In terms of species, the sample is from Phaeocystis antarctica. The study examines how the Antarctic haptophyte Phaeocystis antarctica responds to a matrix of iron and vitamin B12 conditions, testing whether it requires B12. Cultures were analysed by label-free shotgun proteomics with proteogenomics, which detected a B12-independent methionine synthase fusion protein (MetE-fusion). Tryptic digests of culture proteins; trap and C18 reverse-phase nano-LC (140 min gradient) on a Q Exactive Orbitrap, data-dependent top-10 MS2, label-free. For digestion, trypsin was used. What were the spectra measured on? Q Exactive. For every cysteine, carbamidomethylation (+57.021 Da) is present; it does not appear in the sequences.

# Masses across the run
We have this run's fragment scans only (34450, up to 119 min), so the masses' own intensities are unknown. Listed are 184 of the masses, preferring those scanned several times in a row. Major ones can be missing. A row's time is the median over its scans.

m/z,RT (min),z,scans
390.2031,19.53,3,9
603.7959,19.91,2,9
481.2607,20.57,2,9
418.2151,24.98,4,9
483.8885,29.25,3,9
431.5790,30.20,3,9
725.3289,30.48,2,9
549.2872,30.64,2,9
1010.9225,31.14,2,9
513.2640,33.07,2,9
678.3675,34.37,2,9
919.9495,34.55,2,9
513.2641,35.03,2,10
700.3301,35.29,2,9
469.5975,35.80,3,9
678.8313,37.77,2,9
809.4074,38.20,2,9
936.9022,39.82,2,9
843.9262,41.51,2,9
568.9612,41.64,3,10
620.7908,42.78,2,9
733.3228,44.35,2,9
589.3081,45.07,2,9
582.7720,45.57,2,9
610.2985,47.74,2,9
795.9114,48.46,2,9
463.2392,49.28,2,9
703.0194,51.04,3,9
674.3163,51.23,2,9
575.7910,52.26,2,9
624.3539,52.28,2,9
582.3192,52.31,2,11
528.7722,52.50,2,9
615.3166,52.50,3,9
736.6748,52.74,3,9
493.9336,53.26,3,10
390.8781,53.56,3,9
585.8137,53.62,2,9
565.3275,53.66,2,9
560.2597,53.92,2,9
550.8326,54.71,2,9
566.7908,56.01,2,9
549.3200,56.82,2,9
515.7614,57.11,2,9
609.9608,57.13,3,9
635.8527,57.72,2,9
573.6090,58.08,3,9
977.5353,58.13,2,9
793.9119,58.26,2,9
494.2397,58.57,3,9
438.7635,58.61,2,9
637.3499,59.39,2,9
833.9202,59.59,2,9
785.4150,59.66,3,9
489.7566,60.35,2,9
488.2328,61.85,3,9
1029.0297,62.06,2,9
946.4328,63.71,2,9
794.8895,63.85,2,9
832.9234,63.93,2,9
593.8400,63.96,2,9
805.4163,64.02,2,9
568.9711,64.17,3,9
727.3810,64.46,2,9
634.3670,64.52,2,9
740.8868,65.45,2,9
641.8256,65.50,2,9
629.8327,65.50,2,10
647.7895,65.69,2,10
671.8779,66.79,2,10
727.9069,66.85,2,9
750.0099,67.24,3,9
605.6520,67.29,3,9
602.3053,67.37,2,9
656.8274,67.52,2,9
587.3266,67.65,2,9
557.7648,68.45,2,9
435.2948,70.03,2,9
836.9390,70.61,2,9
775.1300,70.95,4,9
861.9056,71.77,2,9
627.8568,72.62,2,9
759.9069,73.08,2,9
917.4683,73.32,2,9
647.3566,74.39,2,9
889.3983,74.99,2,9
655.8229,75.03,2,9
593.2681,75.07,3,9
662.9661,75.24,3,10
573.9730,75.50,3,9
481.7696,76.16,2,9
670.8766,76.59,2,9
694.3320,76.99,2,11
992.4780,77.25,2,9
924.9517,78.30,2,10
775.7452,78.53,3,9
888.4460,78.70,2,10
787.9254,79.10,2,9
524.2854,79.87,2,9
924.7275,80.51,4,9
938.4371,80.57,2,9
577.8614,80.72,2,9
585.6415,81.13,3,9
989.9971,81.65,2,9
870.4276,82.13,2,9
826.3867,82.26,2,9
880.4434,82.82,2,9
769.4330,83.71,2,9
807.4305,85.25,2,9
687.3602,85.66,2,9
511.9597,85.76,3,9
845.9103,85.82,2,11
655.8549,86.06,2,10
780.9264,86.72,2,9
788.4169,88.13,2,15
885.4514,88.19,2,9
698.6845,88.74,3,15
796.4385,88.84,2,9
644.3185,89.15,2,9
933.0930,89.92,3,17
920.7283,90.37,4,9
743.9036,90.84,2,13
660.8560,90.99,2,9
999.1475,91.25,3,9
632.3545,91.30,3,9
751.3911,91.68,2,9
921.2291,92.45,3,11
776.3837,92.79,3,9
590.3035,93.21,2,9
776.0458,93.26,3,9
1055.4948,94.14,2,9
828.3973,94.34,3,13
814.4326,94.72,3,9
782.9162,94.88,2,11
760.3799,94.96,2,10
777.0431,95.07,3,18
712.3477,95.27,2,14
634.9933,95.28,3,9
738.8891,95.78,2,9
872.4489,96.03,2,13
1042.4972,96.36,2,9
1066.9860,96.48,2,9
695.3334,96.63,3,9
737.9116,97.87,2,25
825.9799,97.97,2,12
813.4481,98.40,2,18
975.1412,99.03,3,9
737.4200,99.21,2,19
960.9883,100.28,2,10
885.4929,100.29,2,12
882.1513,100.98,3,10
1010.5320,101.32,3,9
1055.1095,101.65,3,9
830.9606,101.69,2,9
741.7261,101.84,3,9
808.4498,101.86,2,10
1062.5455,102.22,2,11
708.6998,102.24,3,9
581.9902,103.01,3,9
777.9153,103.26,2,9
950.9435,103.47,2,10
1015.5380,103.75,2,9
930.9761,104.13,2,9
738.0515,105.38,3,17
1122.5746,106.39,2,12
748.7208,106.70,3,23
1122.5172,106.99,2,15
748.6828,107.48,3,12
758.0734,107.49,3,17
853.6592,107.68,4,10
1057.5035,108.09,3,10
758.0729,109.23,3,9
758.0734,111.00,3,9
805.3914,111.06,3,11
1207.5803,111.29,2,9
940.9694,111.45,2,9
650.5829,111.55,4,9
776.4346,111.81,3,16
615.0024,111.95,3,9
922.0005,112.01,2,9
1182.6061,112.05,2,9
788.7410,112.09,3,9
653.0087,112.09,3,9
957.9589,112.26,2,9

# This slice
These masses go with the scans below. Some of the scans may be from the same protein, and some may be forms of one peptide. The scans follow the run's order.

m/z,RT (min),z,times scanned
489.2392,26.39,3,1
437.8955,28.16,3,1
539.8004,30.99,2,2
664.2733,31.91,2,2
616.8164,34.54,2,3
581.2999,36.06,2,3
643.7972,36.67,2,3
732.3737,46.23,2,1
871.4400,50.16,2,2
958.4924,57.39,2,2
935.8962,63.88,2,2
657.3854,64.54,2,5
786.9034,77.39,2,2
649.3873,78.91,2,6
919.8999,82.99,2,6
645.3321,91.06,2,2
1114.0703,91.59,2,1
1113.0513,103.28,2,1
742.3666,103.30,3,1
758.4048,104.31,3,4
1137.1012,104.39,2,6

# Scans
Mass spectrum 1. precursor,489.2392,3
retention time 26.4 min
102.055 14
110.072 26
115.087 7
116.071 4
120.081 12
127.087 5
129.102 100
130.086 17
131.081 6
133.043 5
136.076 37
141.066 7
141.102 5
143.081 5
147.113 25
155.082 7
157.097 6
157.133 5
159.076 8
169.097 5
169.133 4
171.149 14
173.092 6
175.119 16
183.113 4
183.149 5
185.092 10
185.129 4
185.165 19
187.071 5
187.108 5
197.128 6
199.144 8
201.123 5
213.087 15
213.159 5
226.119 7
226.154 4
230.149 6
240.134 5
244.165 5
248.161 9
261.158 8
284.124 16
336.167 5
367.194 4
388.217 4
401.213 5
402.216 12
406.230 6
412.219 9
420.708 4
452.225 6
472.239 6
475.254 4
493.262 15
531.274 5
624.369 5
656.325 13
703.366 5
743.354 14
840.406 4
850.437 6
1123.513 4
Assignments: -
Rank 1: no peptide assigned

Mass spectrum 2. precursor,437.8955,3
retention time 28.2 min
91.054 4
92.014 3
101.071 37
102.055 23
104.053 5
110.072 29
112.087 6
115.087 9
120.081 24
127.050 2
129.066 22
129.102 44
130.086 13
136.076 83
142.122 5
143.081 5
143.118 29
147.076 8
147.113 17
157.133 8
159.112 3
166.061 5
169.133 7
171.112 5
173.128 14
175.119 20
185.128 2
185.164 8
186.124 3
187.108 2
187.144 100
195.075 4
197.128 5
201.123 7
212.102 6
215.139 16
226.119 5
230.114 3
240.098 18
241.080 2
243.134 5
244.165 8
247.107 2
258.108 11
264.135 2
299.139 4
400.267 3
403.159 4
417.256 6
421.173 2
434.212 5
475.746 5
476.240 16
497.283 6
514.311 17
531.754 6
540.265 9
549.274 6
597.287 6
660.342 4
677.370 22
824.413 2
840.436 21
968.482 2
Assignments: 147.113 y1 +K, 244.165 y2 +P, 400.267 y3 +R, 514.311 y4 +N, 677.370 y5 +Y, 840.436 y6 +Y, 968.482 y7 +Q, 549.274 y8++ +E, 215.139 b2 +TL, 129.102 y1-H2O, 130.086 y1-NH3, 497.283 y4-NH3, 660.342 y5-NH3, 476.240 y7-NH3++, 540.265 y8-H2O++, 197.128 b2-H2O, 187.144 a2, 230.114 int EQ-CO, 240.098 int EQ-H2O, 243.134 int LE, 258.108 int EQ, 403.159 int EQY-H2O, 421.173 int EQY, 434.212 int YNR, 101.071 imm(Q), 102.055 imm(E), 112.087 imm(R-NH3), 136.076 imm(Y)
Rank 1: TLEQYYNRPK
How sure: 99%
Protein: Ycf80 (ycf80, G9FIB4)

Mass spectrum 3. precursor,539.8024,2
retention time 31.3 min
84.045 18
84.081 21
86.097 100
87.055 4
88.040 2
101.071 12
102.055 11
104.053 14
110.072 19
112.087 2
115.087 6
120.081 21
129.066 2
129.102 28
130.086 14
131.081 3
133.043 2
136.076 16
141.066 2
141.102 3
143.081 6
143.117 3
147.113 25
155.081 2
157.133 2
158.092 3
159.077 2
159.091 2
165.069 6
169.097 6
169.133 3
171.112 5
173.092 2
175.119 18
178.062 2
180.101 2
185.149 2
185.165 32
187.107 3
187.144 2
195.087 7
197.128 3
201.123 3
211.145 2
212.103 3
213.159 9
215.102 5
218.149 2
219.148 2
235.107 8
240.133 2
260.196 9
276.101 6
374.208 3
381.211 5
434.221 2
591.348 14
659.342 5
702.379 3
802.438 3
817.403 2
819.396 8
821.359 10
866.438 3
Assignments: 147.113 y1 +K, 218.149 y2 +A, 381.211 y3 +Y, 591.348 y5 +PL, 866.438 y7 +M[Oxidation]Q, 213.159 b2 +VI, 129.102 y1-H2O, 130.086 y1-NH3, 201.123 y2-NH3, 702.379 y6-NH3, 802.438 y7-CH4SO, 185.165 a2, 211.145 int PL, 235.107 int YA, 276.101 int M[Oxidation]Q, 374.208 int PLY, 84.045 imm(Q-NH3), 84.081 imm(K-NH3), 86.097 imm(L/I), 101.071 imm(Q), 104.053 imm(M), 136.076 imm(Y)
Rank 1: VIM[Oxidation]QPLYAK
How sure: 98%
Protein: Acetohydroxy-acid reductoisomerase (PANT1444_LOCUS11805, A0A7S0ERF5)

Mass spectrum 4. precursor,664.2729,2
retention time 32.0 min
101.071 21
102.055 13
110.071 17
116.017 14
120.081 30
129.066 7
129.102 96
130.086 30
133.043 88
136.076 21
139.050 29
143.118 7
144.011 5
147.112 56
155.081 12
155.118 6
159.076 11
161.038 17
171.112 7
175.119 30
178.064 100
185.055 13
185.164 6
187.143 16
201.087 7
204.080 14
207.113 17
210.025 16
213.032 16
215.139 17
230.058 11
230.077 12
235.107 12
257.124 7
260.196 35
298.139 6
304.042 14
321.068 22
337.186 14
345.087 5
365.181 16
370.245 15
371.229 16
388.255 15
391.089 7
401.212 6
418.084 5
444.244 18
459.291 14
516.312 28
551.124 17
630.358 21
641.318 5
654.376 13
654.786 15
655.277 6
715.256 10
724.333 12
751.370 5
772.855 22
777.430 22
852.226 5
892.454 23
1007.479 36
Assignments: 147.112 y1 +K, 260.196 y2 +L, 388.255 y3 +Q, 459.291 y4 +A, 516.312 y5 +G, 630.358 y6 +N, 777.430 y7 +F, 892.454 y8 +D, 1007.479 y9 +D, 321.068 b2 +CC, 551.124 b4 +DD, 129.102 y1-H2O, 130.086 y1-NH3, 370.245 y3-H2O, 371.229 y3-NH3, 418.084 b3-H2O, 852.226 b7-NH3, 133.043 a1, 655.277 precursor-H2O++, 257.124 int GAQ, 391.089 int CDD, 101.071 imm(Q), 120.081 imm(F)
Rank 1: CCDDFNGAQLK
How sure: 99%
Protein: AAA+ ATPase domain-containing protein (PANT1444_LOCUS8050, A0A7S0HI73)

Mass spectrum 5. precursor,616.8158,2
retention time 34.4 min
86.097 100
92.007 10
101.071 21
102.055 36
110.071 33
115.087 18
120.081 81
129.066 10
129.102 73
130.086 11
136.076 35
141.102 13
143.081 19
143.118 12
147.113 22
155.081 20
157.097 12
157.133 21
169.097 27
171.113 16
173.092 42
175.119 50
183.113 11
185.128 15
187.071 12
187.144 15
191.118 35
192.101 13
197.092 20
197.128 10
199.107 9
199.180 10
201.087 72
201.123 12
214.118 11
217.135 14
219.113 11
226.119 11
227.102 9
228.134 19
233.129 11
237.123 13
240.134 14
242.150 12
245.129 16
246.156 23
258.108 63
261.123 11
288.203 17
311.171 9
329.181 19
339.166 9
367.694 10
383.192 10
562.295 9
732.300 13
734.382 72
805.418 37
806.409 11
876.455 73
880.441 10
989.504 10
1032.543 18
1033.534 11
Assignments: 175.119 y1 +R, 246.156 y2 +A, 734.382 y6, 367.694 y6++, 805.418 y7 +A, 876.455 y8 +A, 1032.543 y10 +GV, 201.087 b2 +AE, 258.108 b3 +G, 339.166 b4-H2O, 173.092 a2, 228.134 int GVA, 240.134 int AAP, 242.150 int VAA, 102.055 imm(E), 136.076 imm(Y)
Rank 1: AEGVAAPYVEAR
How sure: 99%
Protein: Band 7 domain-containing protein (PANT1444_LOCUS6612, A0A7S0EDM3)

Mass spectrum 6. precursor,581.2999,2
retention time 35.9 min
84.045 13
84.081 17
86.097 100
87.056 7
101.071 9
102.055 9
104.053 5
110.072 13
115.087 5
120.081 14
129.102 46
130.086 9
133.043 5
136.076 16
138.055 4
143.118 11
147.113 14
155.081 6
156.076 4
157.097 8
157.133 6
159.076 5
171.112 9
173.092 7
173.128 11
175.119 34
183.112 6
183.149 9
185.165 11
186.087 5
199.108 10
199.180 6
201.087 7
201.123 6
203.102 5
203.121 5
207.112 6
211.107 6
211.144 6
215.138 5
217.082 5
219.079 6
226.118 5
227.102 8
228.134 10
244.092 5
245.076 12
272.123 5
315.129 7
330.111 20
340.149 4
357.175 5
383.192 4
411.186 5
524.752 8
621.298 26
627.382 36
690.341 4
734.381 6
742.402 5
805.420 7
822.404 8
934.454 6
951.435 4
Assignments: 147.113 y1 +K, 822.404 y7, 951.435 y8 +E, 524.752 y9++ +P, 211.144 b2 +LP, 129.102 y1-H2O, 130.086 y1-NH3, 183.149 a2, 357.175 int ELN, 84.045 imm(E-H2O), 84.081 imm(K-NH3), 86.097 imm(L/I), 87.056 imm(N), 102.055 imm(E), 104.053 imm(M)
Rank 1: LPETSMELNK
How sure: 90%
Protein: W2 domain-containing protein (PANT1444_LOCUS21774, A0A7S0I684)

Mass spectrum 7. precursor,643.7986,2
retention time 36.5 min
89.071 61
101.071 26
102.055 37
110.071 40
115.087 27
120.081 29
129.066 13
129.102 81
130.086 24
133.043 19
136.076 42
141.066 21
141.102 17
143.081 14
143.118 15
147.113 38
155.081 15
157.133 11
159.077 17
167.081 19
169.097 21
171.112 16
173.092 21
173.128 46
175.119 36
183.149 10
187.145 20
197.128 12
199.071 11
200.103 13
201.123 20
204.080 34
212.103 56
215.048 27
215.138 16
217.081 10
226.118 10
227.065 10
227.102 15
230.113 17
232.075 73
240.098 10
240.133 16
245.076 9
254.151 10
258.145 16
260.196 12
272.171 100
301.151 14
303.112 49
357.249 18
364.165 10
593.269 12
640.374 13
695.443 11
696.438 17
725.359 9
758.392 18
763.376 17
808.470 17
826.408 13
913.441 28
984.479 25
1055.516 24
Assignments: 147.113 y1 +K, 260.196 y2 +L, 725.359 y6, 826.408 y7 +T, 913.441 y8 +S, 984.479 y9 +A, 1055.516 y10 +A, 232.075 b2 +AC, 303.112 b3 +A, 129.102 y1-H2O, 130.086 y1-NH3, 204.080 a2, 212.103 int AAS-H2O, 230.113 int AAS, 120.081 imm(F), 133.043 imm(C(cam))
Rank 1: ACAASTSACFLK
How sure: 99%
Protein: AAA+ ATPase domain-containing protein (PANT1444_LOCUS8050, A0A7S0HI73)

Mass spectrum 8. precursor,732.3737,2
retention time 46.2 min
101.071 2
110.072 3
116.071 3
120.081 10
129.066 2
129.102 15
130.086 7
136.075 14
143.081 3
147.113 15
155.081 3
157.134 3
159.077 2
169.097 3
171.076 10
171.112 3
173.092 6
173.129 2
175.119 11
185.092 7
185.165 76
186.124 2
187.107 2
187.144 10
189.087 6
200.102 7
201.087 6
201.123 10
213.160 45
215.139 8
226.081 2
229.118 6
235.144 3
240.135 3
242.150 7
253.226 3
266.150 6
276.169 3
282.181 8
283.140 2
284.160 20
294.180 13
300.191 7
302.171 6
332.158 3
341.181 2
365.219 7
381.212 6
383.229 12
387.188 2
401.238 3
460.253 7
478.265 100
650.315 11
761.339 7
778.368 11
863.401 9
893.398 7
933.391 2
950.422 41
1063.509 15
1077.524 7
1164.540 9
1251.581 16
Assignments: 147.113 y1 +K, 294.180 y2 +F, 381.212 y3 +S, 478.265 y4 +P, 650.315 y6 +GD, 778.368 y7 +Q, 893.398 y8 +D, 950.422 y9 +G, 1063.509 y10 +L, 1164.540 y11 +T, 1251.581 y12 +S, 213.160 b2 +VL, 300.191 b3 +S, 401.238 b4 +T, 129.102 y1-H2O, 130.086 y1-NH3, 276.169 y2-H2O, 460.253 y4-H2O, 761.339 y7-NH3, 933.391 y9-NH3, 282.181 b3-H2O, 383.229 b4-H2O, 185.165 a2, 171.076 int ST-H2O, 171.112 int LG, 173.129 int LS-CO, 185.092 int PS, 187.144 int TL-CO, 189.087 int ST, 201.123 int LS, 215.139 int TL, 284.160 int LST-H2O, 302.171 int LST, 332.158 int PSF, 387.188 int TLGD, 101.071 imm(Q), 120.081 imm(F)
Rank 1: VLSTLGDQGDPSFK
How sure: 99%
Protein: Ycf80 (ycf80, G9FIB4)

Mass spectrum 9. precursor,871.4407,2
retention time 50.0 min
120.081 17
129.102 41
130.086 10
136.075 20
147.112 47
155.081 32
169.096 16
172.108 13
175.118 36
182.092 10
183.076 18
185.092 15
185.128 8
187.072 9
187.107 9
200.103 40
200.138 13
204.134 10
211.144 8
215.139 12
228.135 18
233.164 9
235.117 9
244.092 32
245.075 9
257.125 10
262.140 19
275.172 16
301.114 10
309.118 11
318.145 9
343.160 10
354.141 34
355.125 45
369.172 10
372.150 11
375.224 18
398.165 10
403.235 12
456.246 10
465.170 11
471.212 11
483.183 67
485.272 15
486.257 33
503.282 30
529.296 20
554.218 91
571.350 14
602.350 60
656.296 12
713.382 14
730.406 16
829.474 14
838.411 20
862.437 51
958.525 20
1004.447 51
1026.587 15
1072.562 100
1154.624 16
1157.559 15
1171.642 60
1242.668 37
Assignments: 147.112 y1 +K, 262.140 y2 +D, 375.224 y3 +L, 503.282 y4 +Q, 602.350 y5 +V, 730.406 y6 +Q, 829.474 y7 +V, 958.525 y8 +E, 1072.562 y9 +N, 1171.642 y10 +V, 1242.668 y11 +A, 200.103 b2 +QA, 257.125 b3 +G, 372.150 b4 +D, 129.102 y1-H2O, 130.086 y1-NH3, 485.272 y4-H2O, 486.257 y4-NH3, 713.382 y6-NH3, 182.092 b2-H2O, 183.076 b2-NH3, 354.141 b4-H2O, 355.125 b4-NH3, 483.183 b5-NH3, 554.218 b6-NH3, 172.108 a2, 862.437 precursor-H2O++, 200.138 int VQ-CO, 228.135 int VQ, 244.092 int DQ, 301.114 int GDQ, 343.160 int VNE, 456.246 int EVQV
Rank 1: QAGDQAVNEVQVQLDK
How sure: 99%
Protein: Band 7 domain-containing protein (PANT1444_LOCUS6612, A0A7S0EDM3)

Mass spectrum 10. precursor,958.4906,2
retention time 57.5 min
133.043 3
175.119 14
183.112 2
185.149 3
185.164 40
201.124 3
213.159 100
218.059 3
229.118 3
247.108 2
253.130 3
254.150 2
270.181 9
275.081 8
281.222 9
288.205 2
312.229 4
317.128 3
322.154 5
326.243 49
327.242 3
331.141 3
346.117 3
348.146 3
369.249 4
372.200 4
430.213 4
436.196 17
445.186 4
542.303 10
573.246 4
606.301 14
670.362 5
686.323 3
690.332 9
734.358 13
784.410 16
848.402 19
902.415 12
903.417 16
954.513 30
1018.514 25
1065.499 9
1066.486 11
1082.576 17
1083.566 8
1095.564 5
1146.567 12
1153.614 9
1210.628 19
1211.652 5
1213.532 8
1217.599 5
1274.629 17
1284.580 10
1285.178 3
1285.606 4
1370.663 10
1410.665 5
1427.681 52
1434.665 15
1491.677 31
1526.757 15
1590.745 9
Assignments: 175.119 y1 +R, 322.154 y2 +M[Oxidation], 436.196 y3 +N, 606.301 y5 +GL, 734.358 y6 +Q, 848.402 y7 +N, 1018.514 y9 +GL, 1146.567 y10 +Q, 1217.599 y11 +A, 1274.629 y12 +G, 1434.665 y13 +C, 1491.677 y14 +G, 1590.745 y15 +V, 213.159 b2 +IV, 326.243 b3 +I, 372.200 y3-CH4SO, 542.303 y5-CH4SO, 670.362 y6-CH4SO, 784.410 y7-CH4SO, 954.513 y9-CH4SO, 1210.628 y12-CH4SO, 1370.663 y13-CH4SO, 1427.681 y14-CH4SO, 185.164 a2, 218.059 int GC, 270.181 int IVG, 275.081 int GCG, 312.229 int VIV, 317.128 int VGC, 346.117 int GCGA, 369.249 int VIVG, 430.213 int IVGC, 133.043 imm(C(cam))
Rank 1: IVIVGCGAQGLNQGLNM[Oxidation]R
How sure: 90%
Protein: Acetohydroxy-acid reductoisomerase (PANT1444_LOCUS11805, A0A7S0ERF5)

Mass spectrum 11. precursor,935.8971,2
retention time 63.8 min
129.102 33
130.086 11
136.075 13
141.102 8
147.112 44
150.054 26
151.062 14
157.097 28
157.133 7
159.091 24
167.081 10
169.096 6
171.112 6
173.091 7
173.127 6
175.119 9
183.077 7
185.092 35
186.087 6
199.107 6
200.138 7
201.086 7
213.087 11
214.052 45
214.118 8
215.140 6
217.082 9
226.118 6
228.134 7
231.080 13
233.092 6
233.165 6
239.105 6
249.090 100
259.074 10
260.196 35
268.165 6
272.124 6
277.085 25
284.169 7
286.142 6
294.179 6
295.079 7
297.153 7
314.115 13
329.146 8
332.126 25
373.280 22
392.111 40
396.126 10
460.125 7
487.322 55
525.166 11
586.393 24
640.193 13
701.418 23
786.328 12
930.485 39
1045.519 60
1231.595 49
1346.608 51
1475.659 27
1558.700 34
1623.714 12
Assignments: 147.112 y1 +K, 260.196 y2 +L, 373.280 y3 +L, 487.322 y4 +N, 586.393 y5 +V, 701.418 y6 +D, 930.485 y8 +ND, 1045.519 y9 +D, 1231.595 y10 +W, 1346.608 y11 +D, 1475.659 y12 +E, 249.090 b2 +TM[Oxidation], 396.126 b3 +M[Oxidation], 525.166 b4 +E, 640.193 b5 +D, 129.102 y1-H2O, 130.086 y1-NH3, 1558.700 y13-CH4SO, 185.092 b2-CH4SO, 231.080 b2-H2O, 332.126 b3-CH4SO, 200.138 int NL-CO, 214.118 int VN, 228.134 int NL, 259.074 int M[Oxidation]E-H2O, 277.085 int M[Oxidation]E, 295.079 int M[Oxidation]M[Oxidation], 329.146 int DVN, 392.111 int M[Oxidation]ED, 159.091 imm(W)
Rank 1: TM[Oxidation]M[Oxidation]EDWDNDDVNLLK
How sure: 99%
Protein: Acetohydroxy-acid reductoisomerase (PANT1444_LOCUS11805, A0A7S0ERF5)

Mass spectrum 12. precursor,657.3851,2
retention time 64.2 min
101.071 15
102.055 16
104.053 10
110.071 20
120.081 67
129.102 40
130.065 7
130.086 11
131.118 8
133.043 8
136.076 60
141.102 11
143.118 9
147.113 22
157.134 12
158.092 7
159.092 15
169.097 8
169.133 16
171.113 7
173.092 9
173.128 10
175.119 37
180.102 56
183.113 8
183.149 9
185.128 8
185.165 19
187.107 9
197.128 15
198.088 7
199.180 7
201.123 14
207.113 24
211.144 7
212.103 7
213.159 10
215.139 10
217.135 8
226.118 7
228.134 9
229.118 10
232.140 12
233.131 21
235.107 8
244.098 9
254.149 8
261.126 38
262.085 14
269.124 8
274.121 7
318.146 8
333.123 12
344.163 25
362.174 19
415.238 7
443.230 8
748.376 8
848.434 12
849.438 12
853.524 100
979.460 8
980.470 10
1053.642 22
Assignments: 175.119 y1 +R, 853.524 y8, 1053.642 y10 +TV, 261.126 b2 +LM[Oxidation], 362.174 b3 +T, 158.092 y1-NH3, 197.128 b2-CH4SO, 344.163 b3-H2O, 443.230 b4-H2O, 233.131 a2, 101.071 imm(Q), 104.053 imm(M)
Rank 1: LM[Oxidation]TVPLVQGALR
How sure: 90%
Protein: Uncharacterized protein (PANT1444_LOCUS1775, A0A7S0H741)

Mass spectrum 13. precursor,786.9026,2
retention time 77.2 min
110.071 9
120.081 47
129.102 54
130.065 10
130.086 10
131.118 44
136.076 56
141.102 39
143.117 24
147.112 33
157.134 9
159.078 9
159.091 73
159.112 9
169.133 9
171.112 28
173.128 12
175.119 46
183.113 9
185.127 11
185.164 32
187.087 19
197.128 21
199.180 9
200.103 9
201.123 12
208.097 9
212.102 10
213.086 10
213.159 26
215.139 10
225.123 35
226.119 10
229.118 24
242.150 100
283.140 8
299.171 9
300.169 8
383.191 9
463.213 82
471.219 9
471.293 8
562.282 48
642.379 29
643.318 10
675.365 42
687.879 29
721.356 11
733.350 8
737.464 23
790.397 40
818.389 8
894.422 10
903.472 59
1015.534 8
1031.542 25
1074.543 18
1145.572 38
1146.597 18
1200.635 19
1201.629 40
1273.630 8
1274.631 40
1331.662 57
Assignments: 147.112 y1 +K, 463.213 y5, 562.282 y6 +V, 675.365 y7 +L, 790.397 y8 +D, 903.472 y9 +L, 1031.542 y10 +Q, 1145.572 y11 +N, 1331.662 y12 +W, 242.150 b2 +IQ, 129.102 y1-H2O, 130.086 y1-NH3, 721.356 y13-H2O++, 225.123 b2-NH3, 185.164 int LV-CO, 201.123 int LD-CO, 213.159 int LV, 229.118 int LD, 471.219 int NQLD, 159.091 imm(W)
Rank 1: IQWNQLDLVGGSDK
How sure: 99%
Protein: Ycf80 (ycf80, G9FIB4)

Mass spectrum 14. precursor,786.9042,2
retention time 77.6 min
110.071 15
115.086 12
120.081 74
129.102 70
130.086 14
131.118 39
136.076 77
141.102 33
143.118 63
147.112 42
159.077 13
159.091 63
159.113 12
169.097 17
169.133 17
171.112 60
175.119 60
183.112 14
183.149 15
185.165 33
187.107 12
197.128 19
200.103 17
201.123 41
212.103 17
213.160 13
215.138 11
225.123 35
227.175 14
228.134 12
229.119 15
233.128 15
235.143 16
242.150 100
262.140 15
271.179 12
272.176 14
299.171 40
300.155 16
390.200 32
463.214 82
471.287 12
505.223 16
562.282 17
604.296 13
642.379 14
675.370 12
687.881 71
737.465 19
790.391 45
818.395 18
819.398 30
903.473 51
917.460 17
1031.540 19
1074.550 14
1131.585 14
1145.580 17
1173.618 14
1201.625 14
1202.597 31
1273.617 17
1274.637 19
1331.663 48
Same precursor as scan 13 and at about the same time. Shared peaks include scan 13's y5, y6, y7, y8, y9, y10, y11 and y12.
Assignments: 147.112 y1 +K, 262.140 y2 +D, 463.214 y5 +GGS, 562.282 y6 +V, 675.370 y7 +L, 790.391 y8 +D, 903.473 y9 +L, 1031.540 y10 +Q, 1145.580 y11 +N, 1331.663 y12 +W, 242.150 b2 +IQ, 129.102 y1-H2O, 130.086 y1-NH3, 225.123 b2-NH3, 159.091 imm(W)
Rank 1: IQWNQLDLVGGSDK
How sure: 99%
Protein: Ycf80 (ycf80, G9FIB4)

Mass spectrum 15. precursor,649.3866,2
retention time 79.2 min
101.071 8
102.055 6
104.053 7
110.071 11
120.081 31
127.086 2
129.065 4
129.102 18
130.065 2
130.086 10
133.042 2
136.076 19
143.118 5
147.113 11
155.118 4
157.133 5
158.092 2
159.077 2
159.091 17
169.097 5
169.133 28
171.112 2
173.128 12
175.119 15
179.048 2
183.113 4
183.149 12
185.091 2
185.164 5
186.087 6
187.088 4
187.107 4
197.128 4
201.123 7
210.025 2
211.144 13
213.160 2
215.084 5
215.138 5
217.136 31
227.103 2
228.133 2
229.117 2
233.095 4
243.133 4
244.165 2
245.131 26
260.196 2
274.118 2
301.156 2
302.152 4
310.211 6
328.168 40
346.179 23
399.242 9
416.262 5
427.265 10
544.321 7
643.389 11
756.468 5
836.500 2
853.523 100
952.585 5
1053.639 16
Relative to scan 12, the neutral mass is about 16.00 Da lighter. The peaks in common include that scan's y1, y8 and y10. Shifted by that mass: that scan's b2 to 245.131, b3 to 346.179.
Assignments: 175.119 y1 +R, 416.262 y4 +GAL, 544.321 y5 +Q, 643.389 y6 +V, 756.468 y7 +L, 853.523 y8 +P, 427.265 y8++, 952.585 y9 +V, 1053.639 y10 +T, 245.131 b2 +LM, 346.179 b3 +T, 158.092 y1-NH3, 836.500 y8-NH3, 328.168 b3-H2O, 217.136 a2, 129.065 int GA, 169.133 int VP-CO, 173.128 int TV-CO, 183.113 int TV-H2O, 183.149 int PL-CO, 185.164 int LV-CO, 186.087 int QG, 197.128 int VP, 201.123 int TV, 211.144 int PL, 213.160 int LV, 215.084 int MT-H2O, 228.133 int VQ, 233.095 int MT, 310.211 int VPL, 101.071 imm(Q), 104.053 imm(M)
Rank 1: LMTVPLVQGALR
How sure: 99%
Protein: Uncharacterized protein (PANT1444_LOCUS1775, A0A7S0H741)

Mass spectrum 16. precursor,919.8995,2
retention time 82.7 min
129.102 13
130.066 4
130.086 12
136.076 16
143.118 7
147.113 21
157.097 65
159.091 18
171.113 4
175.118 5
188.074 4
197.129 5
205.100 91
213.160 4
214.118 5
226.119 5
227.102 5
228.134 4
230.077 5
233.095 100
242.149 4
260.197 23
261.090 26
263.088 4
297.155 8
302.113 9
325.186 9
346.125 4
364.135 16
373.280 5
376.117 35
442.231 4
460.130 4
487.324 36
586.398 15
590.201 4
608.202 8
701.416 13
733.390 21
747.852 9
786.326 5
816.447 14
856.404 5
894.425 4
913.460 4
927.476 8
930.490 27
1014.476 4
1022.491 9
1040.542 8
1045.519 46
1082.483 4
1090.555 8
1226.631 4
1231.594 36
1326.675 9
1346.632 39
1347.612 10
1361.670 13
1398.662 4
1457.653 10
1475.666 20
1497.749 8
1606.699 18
Compared with scan 11, the neutral mass is about 32.00 Da lighter. Recurring here: scan 11's y4, y5, y6, y8, y9, y10, y11 and y12. Moved by the same mass: scan 11's b3 to 364.135, b5 to 608.202.
Assignments: 147.113 y1 +K, 260.197 y2 +L, 373.280 y3 +L, 487.324 y4 +N, 586.398 y5 +V, 701.416 y6 +D, 816.447 y7 +D, 930.490 y8 +N, 1045.519 y9 +D, 1231.594 y10 +W, 1346.632 y11 +D, 1475.666 y12 +E, 1606.699 y13 +M, 233.095 b2 +TM, 364.135 b3 +M, 608.202 b5 +ED, 129.102 y1-H2O, 130.086 y1-NH3, 913.460 y8-NH3, 1457.653 y12-H2O, 346.125 b3-H2O, 590.201 b5-H2O, 205.100 a2, 214.118 int VN, 228.134 int NL, 261.090 int ME, 263.088 int MM, 302.113 int DW, 376.117 int MED, 442.231 int DVNL, 460.130 int DNDD, 159.091 imm(W)
Rank 1: TMMEDWDNDDVNLLK
How sure: 99%
Protein: Acetohydroxy-acid reductoisomerase (PANT1444_LOCUS11805, A0A7S0ERF5)
Likely interfering peptide: GDGIAEAWLGHPVFQDK (2+, m/z 920.46): 230.077 b3, 733.390 y6, 1226.631 y10, 1497.749 y13

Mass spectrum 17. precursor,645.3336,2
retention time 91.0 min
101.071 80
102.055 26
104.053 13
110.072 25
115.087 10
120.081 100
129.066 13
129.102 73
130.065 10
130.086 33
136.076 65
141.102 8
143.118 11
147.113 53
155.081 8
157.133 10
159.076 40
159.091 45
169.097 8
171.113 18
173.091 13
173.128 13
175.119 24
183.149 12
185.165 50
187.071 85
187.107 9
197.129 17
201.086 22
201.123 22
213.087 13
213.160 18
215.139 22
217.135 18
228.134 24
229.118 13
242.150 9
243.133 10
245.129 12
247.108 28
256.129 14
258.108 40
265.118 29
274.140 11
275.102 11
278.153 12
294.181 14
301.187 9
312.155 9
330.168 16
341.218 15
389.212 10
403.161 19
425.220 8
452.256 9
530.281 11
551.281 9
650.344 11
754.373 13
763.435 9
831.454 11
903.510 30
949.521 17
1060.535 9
Assignments: 147.113 y1 +K, 903.510 y7, 452.256 y7++, 187.071 b2 +DA, 258.108 b3 +A, 129.102 y1-H2O, 130.086 y1-NH3, 159.076 a2, 102.055 imm(E), 120.081 imm(F), 159.091 imm(W)
Rank 1: DAAEPFVNWLK
How sure: 90%
Protein: W2 domain-containing protein (PANT1444_LOCUS21774, A0A7S0I684)

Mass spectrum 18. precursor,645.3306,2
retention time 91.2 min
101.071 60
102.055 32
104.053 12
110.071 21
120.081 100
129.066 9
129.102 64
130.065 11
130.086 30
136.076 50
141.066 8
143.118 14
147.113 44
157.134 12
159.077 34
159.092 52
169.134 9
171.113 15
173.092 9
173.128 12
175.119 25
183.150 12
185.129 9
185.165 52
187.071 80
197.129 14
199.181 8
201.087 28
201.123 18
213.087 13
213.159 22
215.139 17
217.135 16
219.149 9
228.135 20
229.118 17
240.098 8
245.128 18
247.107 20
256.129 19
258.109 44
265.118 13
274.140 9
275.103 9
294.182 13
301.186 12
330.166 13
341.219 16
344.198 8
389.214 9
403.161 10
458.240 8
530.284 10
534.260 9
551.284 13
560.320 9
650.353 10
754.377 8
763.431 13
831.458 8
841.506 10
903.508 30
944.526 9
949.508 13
Same precursor as scan 17 and at about the same time. Recurring here: scan 17's b2, b3, y1 and y7.
Assignments: 147.113 y1 +K, 560.320 y4 +NWL, 903.508 y7 +PFV, 187.071 b2 +DA, 258.109 b3 +A, 129.102 y1-H2O, 130.086 y1-NH3, 240.098 b3-H2O, 159.077 a2, 344.198 int PFV, 458.240 int PFVN, 102.055 imm(E), 120.081 imm(F), 159.092 imm(W)
Rank 1: DAAEPFVNWLK
How sure: 99%
Protein: W2 domain-containing protein (PANT1444_LOCUS21774, A0A7S0I684)
Likely interfering peptide: IVQWLVQEFK (2+, m/z 645.37): 213.159 b2, 294.182 y2, 341.219 b3, 551.284 y4, 650.353 y5, 763.431 y6, 949.508 y7

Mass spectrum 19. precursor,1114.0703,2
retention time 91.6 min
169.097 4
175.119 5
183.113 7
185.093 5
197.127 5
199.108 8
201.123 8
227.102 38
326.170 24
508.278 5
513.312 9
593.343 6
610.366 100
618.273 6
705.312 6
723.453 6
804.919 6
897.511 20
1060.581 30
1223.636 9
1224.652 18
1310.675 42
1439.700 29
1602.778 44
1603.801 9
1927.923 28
Assignments: 175.119 y1 +R, 513.312 y4 +PLQ, 610.366 y5 +P, 723.453 y6 +L, 897.511 y8 +SS, 1060.581 y9 +Y, 1223.636 y10 +Y, 1310.675 y11 +S, 1439.700 y12 +E, 1602.778 y13 +Y, 1927.923 y16 +PEV, 201.123 b2 +VT, 593.343 y5-NH3, 183.113 b2-H2O, 508.278 b5-H2O, 197.127 int VP, 199.108 int PE-CO, 227.102 int PE, 326.170 int VPE, 618.273 int PEVYE, 705.312 int PEVYES
Rank 1: VTVPEVYESYYSSLPPLQR
How sure: 99%
Protein: Uncharacterized protein (PANT1444_LOCUS19508, A0A7S0I1W4)

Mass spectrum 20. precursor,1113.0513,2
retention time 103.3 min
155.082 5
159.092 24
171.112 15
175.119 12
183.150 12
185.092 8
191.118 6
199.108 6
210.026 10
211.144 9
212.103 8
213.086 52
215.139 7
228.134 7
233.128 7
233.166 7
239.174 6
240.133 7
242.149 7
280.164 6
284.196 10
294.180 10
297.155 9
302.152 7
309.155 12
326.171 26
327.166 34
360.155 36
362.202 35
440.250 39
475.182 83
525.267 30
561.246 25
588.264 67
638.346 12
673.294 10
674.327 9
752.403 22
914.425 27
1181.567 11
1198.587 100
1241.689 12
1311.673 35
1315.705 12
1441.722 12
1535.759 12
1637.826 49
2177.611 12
Assignments: 362.202 y3 +SQK, 525.267 y4 +Y, 638.346 y5 +L, 1198.587 y9, 1311.673 y10 +L, 1637.826 y13 +PTQ, 211.144 b2 +IP, 326.171 b3 +D, 588.264 b5 +FD, 914.425 b8 +PTQ, 1181.567 y9-NH3, 183.150 a2, 171.112 int PT-CO, 185.092 int PD-CO, 199.108 int PT, 213.086 int PD, 228.134 int NL, 242.149 int QL, 309.155 int PTQ-H2O, 327.166 int PTQ, 360.155 int PDF, 440.250 int PTQL, 475.182 int PDFD, 561.246 int PYWN, 674.327 int PYWNL, 159.092 imm(W)
Rank 1: IPDFDPTQLPYWNLYSQK
How sure: 99%
Protein: ABC transporter domain-containing protein (PANT1444_LOCUS16760, A0A7S0HU08)

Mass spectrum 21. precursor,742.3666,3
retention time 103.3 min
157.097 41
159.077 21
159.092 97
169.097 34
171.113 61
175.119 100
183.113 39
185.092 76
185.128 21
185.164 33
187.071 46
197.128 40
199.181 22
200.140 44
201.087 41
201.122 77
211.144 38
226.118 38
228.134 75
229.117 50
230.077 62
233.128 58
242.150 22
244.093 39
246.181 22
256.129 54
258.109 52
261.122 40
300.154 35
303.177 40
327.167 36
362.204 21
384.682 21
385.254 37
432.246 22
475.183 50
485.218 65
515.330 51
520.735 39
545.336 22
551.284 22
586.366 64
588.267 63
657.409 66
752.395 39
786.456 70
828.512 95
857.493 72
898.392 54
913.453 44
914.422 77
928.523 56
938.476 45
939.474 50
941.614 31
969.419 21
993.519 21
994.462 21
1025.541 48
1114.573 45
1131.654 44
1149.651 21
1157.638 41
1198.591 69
Same neutral mass as scan 20, at another charge and at about the same time. Shared peaks include that scan's b2, b5, b8, y3 and y9.
Assignments: 362.204 y3 +SQK, 752.395 y6 +NLY, 938.476 y7 +W, 1198.591 y9 +PY, 211.144 b2 +IP, 588.267 b5 +DFD, 914.422 b8 +PTQ, 159.092 imm(W), 939.474 y7 13C
Rank 1: IPDFDPTQLPYWNLYSQK
How sure: 90%
Protein: ABC transporter domain-containing protein (PANT1444_LOCUS16760, A0A7S0HU08)

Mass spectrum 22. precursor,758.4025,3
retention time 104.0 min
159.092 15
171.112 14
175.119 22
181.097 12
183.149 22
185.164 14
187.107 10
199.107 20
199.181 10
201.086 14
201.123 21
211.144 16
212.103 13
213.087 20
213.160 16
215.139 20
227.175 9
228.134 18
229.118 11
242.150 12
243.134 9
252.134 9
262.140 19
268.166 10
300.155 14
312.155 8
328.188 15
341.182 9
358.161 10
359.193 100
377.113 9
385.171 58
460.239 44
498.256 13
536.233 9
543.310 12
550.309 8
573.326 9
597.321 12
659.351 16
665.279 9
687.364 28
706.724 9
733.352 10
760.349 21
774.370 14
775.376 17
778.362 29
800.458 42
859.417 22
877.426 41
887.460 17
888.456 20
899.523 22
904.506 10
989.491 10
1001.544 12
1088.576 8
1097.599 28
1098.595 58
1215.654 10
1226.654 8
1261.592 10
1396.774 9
Assignments: 262.140 y2 +DK, 359.193 y3 +P, 460.239 y4 +T, 573.326 y5 +L, 687.364 y6 +N, 800.458 y7 +L, 899.523 y8 +V, 1396.774 y13, 536.233 b5, 665.279 b6 +E, 778.362 b7 +L, 877.426 b8 +V, 1261.592 b12, 341.182 y3-H2O, 760.349 b7-H2O, 859.417 b8-H2O, 300.155 int ADL, 328.188 int DLV, 358.161 int DEL, 385.171 int PTAD, 498.256 int PTADL, 597.321 int PTADLV
Rank 1: VGTYDELVPTADLVLNLTPDK
How sure: 98%
Protein: Acetohydroxy-acid reductoisomerase (PANT1444_LOCUS11805, A0A7S0ERF5)
Likely interfering peptide: VSVTGSAESLIQPLLDNQLER (3+, m/z 757.07): 175.119 y1, 187.107 b2, 659.351 y5, 774.370 y6, 887.460 y7, 1097.599 y9

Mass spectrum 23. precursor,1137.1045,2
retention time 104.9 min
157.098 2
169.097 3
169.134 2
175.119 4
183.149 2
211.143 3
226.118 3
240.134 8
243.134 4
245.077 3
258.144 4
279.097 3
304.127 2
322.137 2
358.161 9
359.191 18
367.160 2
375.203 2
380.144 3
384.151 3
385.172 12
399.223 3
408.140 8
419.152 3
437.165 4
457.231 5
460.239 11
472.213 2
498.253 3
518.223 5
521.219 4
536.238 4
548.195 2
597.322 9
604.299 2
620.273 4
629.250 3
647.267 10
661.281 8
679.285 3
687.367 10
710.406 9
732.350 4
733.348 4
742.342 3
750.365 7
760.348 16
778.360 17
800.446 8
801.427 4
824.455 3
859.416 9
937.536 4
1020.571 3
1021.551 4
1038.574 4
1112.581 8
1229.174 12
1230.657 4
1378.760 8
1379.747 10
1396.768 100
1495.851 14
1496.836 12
Same neutral mass as scan 22, in a different charge state. Recurring here: that scan's b5, b7, y3, y4, y6, y7 and y13.
Assignments: 359.191 y3 +PDK, 460.239 y4 +T, 687.367 y6 +NL, 800.446 y7 +L, 1396.768 y13, 157.098 b2 +VG, 258.144 b3 +T, 536.238 b5 +YD, 778.360 b7 +EL, 1378.760 y13-H2O, 1379.747 y13-NH3, 240.134 b3-H2O, 518.223 b5-H2O, 647.267 b6-H2O, 760.348 b7-H2O, 859.416 b8-H2O, 750.365 a7, 243.134 int EL, 245.077 int DE, 279.097 int YD, 304.127 int GTY-H2O, 322.137 int GTY, 358.161 int DEL, 380.144 int TYD, 385.172 int PTAD, 399.223 int ADLV, 408.140 int YDE, 437.165 int GTYD, 457.231 int DELV, 498.253 int PTADL, 597.322 int PTADLV
Rank 1: VGTYDELVPTADLVLNLTPDK
How sure: 90%
Protein: Acetohydroxy-acid reductoisomerase (PANT1444_LOCUS11805, A0A7S0ERF5)

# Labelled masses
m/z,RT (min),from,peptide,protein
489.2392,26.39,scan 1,unlabelled,-
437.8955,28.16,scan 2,TLEQYYNRPK,ycf80
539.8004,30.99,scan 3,VIM[Oxidation]QPLYAK,Acetohydroxy-acid reductoisomerase (A0A7S0ERF5)
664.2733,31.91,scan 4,CCDDFNGAQLK,AAA+ ATPase domain-containing protein (A0A7S0HI73)
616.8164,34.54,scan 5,AEGVAAPYVEAR,Band 7 domain-containing protein (A0A7S0EDM3)
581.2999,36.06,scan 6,LPETSMELNK,W2 domain-containing protein (A0A7S0I684)
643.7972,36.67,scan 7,ACAASTSACFLK,AAA+ ATPase domain-containing protein (A0A7S0HI73)
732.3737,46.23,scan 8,VLSTLGDQGDPSFK,ycf80
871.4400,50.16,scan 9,QAGDQAVNEVQVQLDK,Band 7 domain-containing protein (A0A7S0EDM3)
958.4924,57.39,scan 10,IVIVGCGAQGLNQGLNM[Oxidation]R,Acetohydroxy-acid reductoisomerase (A0A7S0ERF5)
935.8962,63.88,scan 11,TM[Oxidation]M[Oxidation]EDWDNDDVNLLK,Acetohydroxy-acid reductoisomerase (A0A7S0ERF5)
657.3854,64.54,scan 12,LM[Oxidation]TVPLVQGALR,Uncharacterized protein (A0A7S0H741)
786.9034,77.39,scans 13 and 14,IQWNQLDLVGGSDK,ycf80
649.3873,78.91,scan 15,LMTVPLVQGALR,Uncharacterized protein (A0A7S0H741)
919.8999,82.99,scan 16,TMMEDWDNDDVNLLK,Acetohydroxy-acid reductoisomerase (A0A7S0ERF5)
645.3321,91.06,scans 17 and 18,DAAEPFVNWLK,W2 domain-containing protein (A0A7S0I684)
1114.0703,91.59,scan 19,VTVPEVYESYYSSLPPLQR,Uncharacterized protein (A0A7S0I1W4)
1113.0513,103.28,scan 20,IPDFDPTQLPYWNLYSQK,ABC transporter domain-containing protein (A0A7S0HU08)
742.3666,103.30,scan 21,IPDFDPTQLPYWNLYSQK,ABC transporter domain-containing protein (A0A7S0HU08)
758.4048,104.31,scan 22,VGTYDELVPTADLVLNLTPDK,Acetohydroxy-acid reductoisomerase (A0A7S0ERF5)
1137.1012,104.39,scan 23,VGTYDELVPTADLVLNLTPDK,Acetohydroxy-acid reductoisomerase (A0A7S0ERF5)

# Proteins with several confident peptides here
- Scans 2, 8, 13 and 14: 3 peptides of Ycf80 (ycf80, G9FIB4). These scans cover residues 47-60, 275-288 and 439-448 of its 483 residues.
- Scans 3, 10, 11, 16, 22 and 23: 4 peptides of Acetohydroxy-acid reductoisomerase (PANT1444_LOCUS11805, A0A7S0ERF5). These scans cover residues 42-59, 91-111, 296-304 and 317-331 of its 496 residues.
- Scans 4 and 7: 2 peptides of AAA+ ATPase domain-containing protein (PANT1444_LOCUS8050, A0A7S0HI73). These scans cover residues 25-36 and 173-183 of its 225 residues.
- Scans 5 and 9: 2 peptides of Band 7 domain-containing protein (PANT1444_LOCUS6612, A0A7S0EDM3). These scans cover residues 336-351 and 440-451 of its 503 residues.
- Scans 6, 17 and 18: 2 peptides of W2 domain-containing protein (PANT1444_LOCUS21774, A0A7S0I684). These scans cover residues 87-96 and 376-386 of its 397 residues.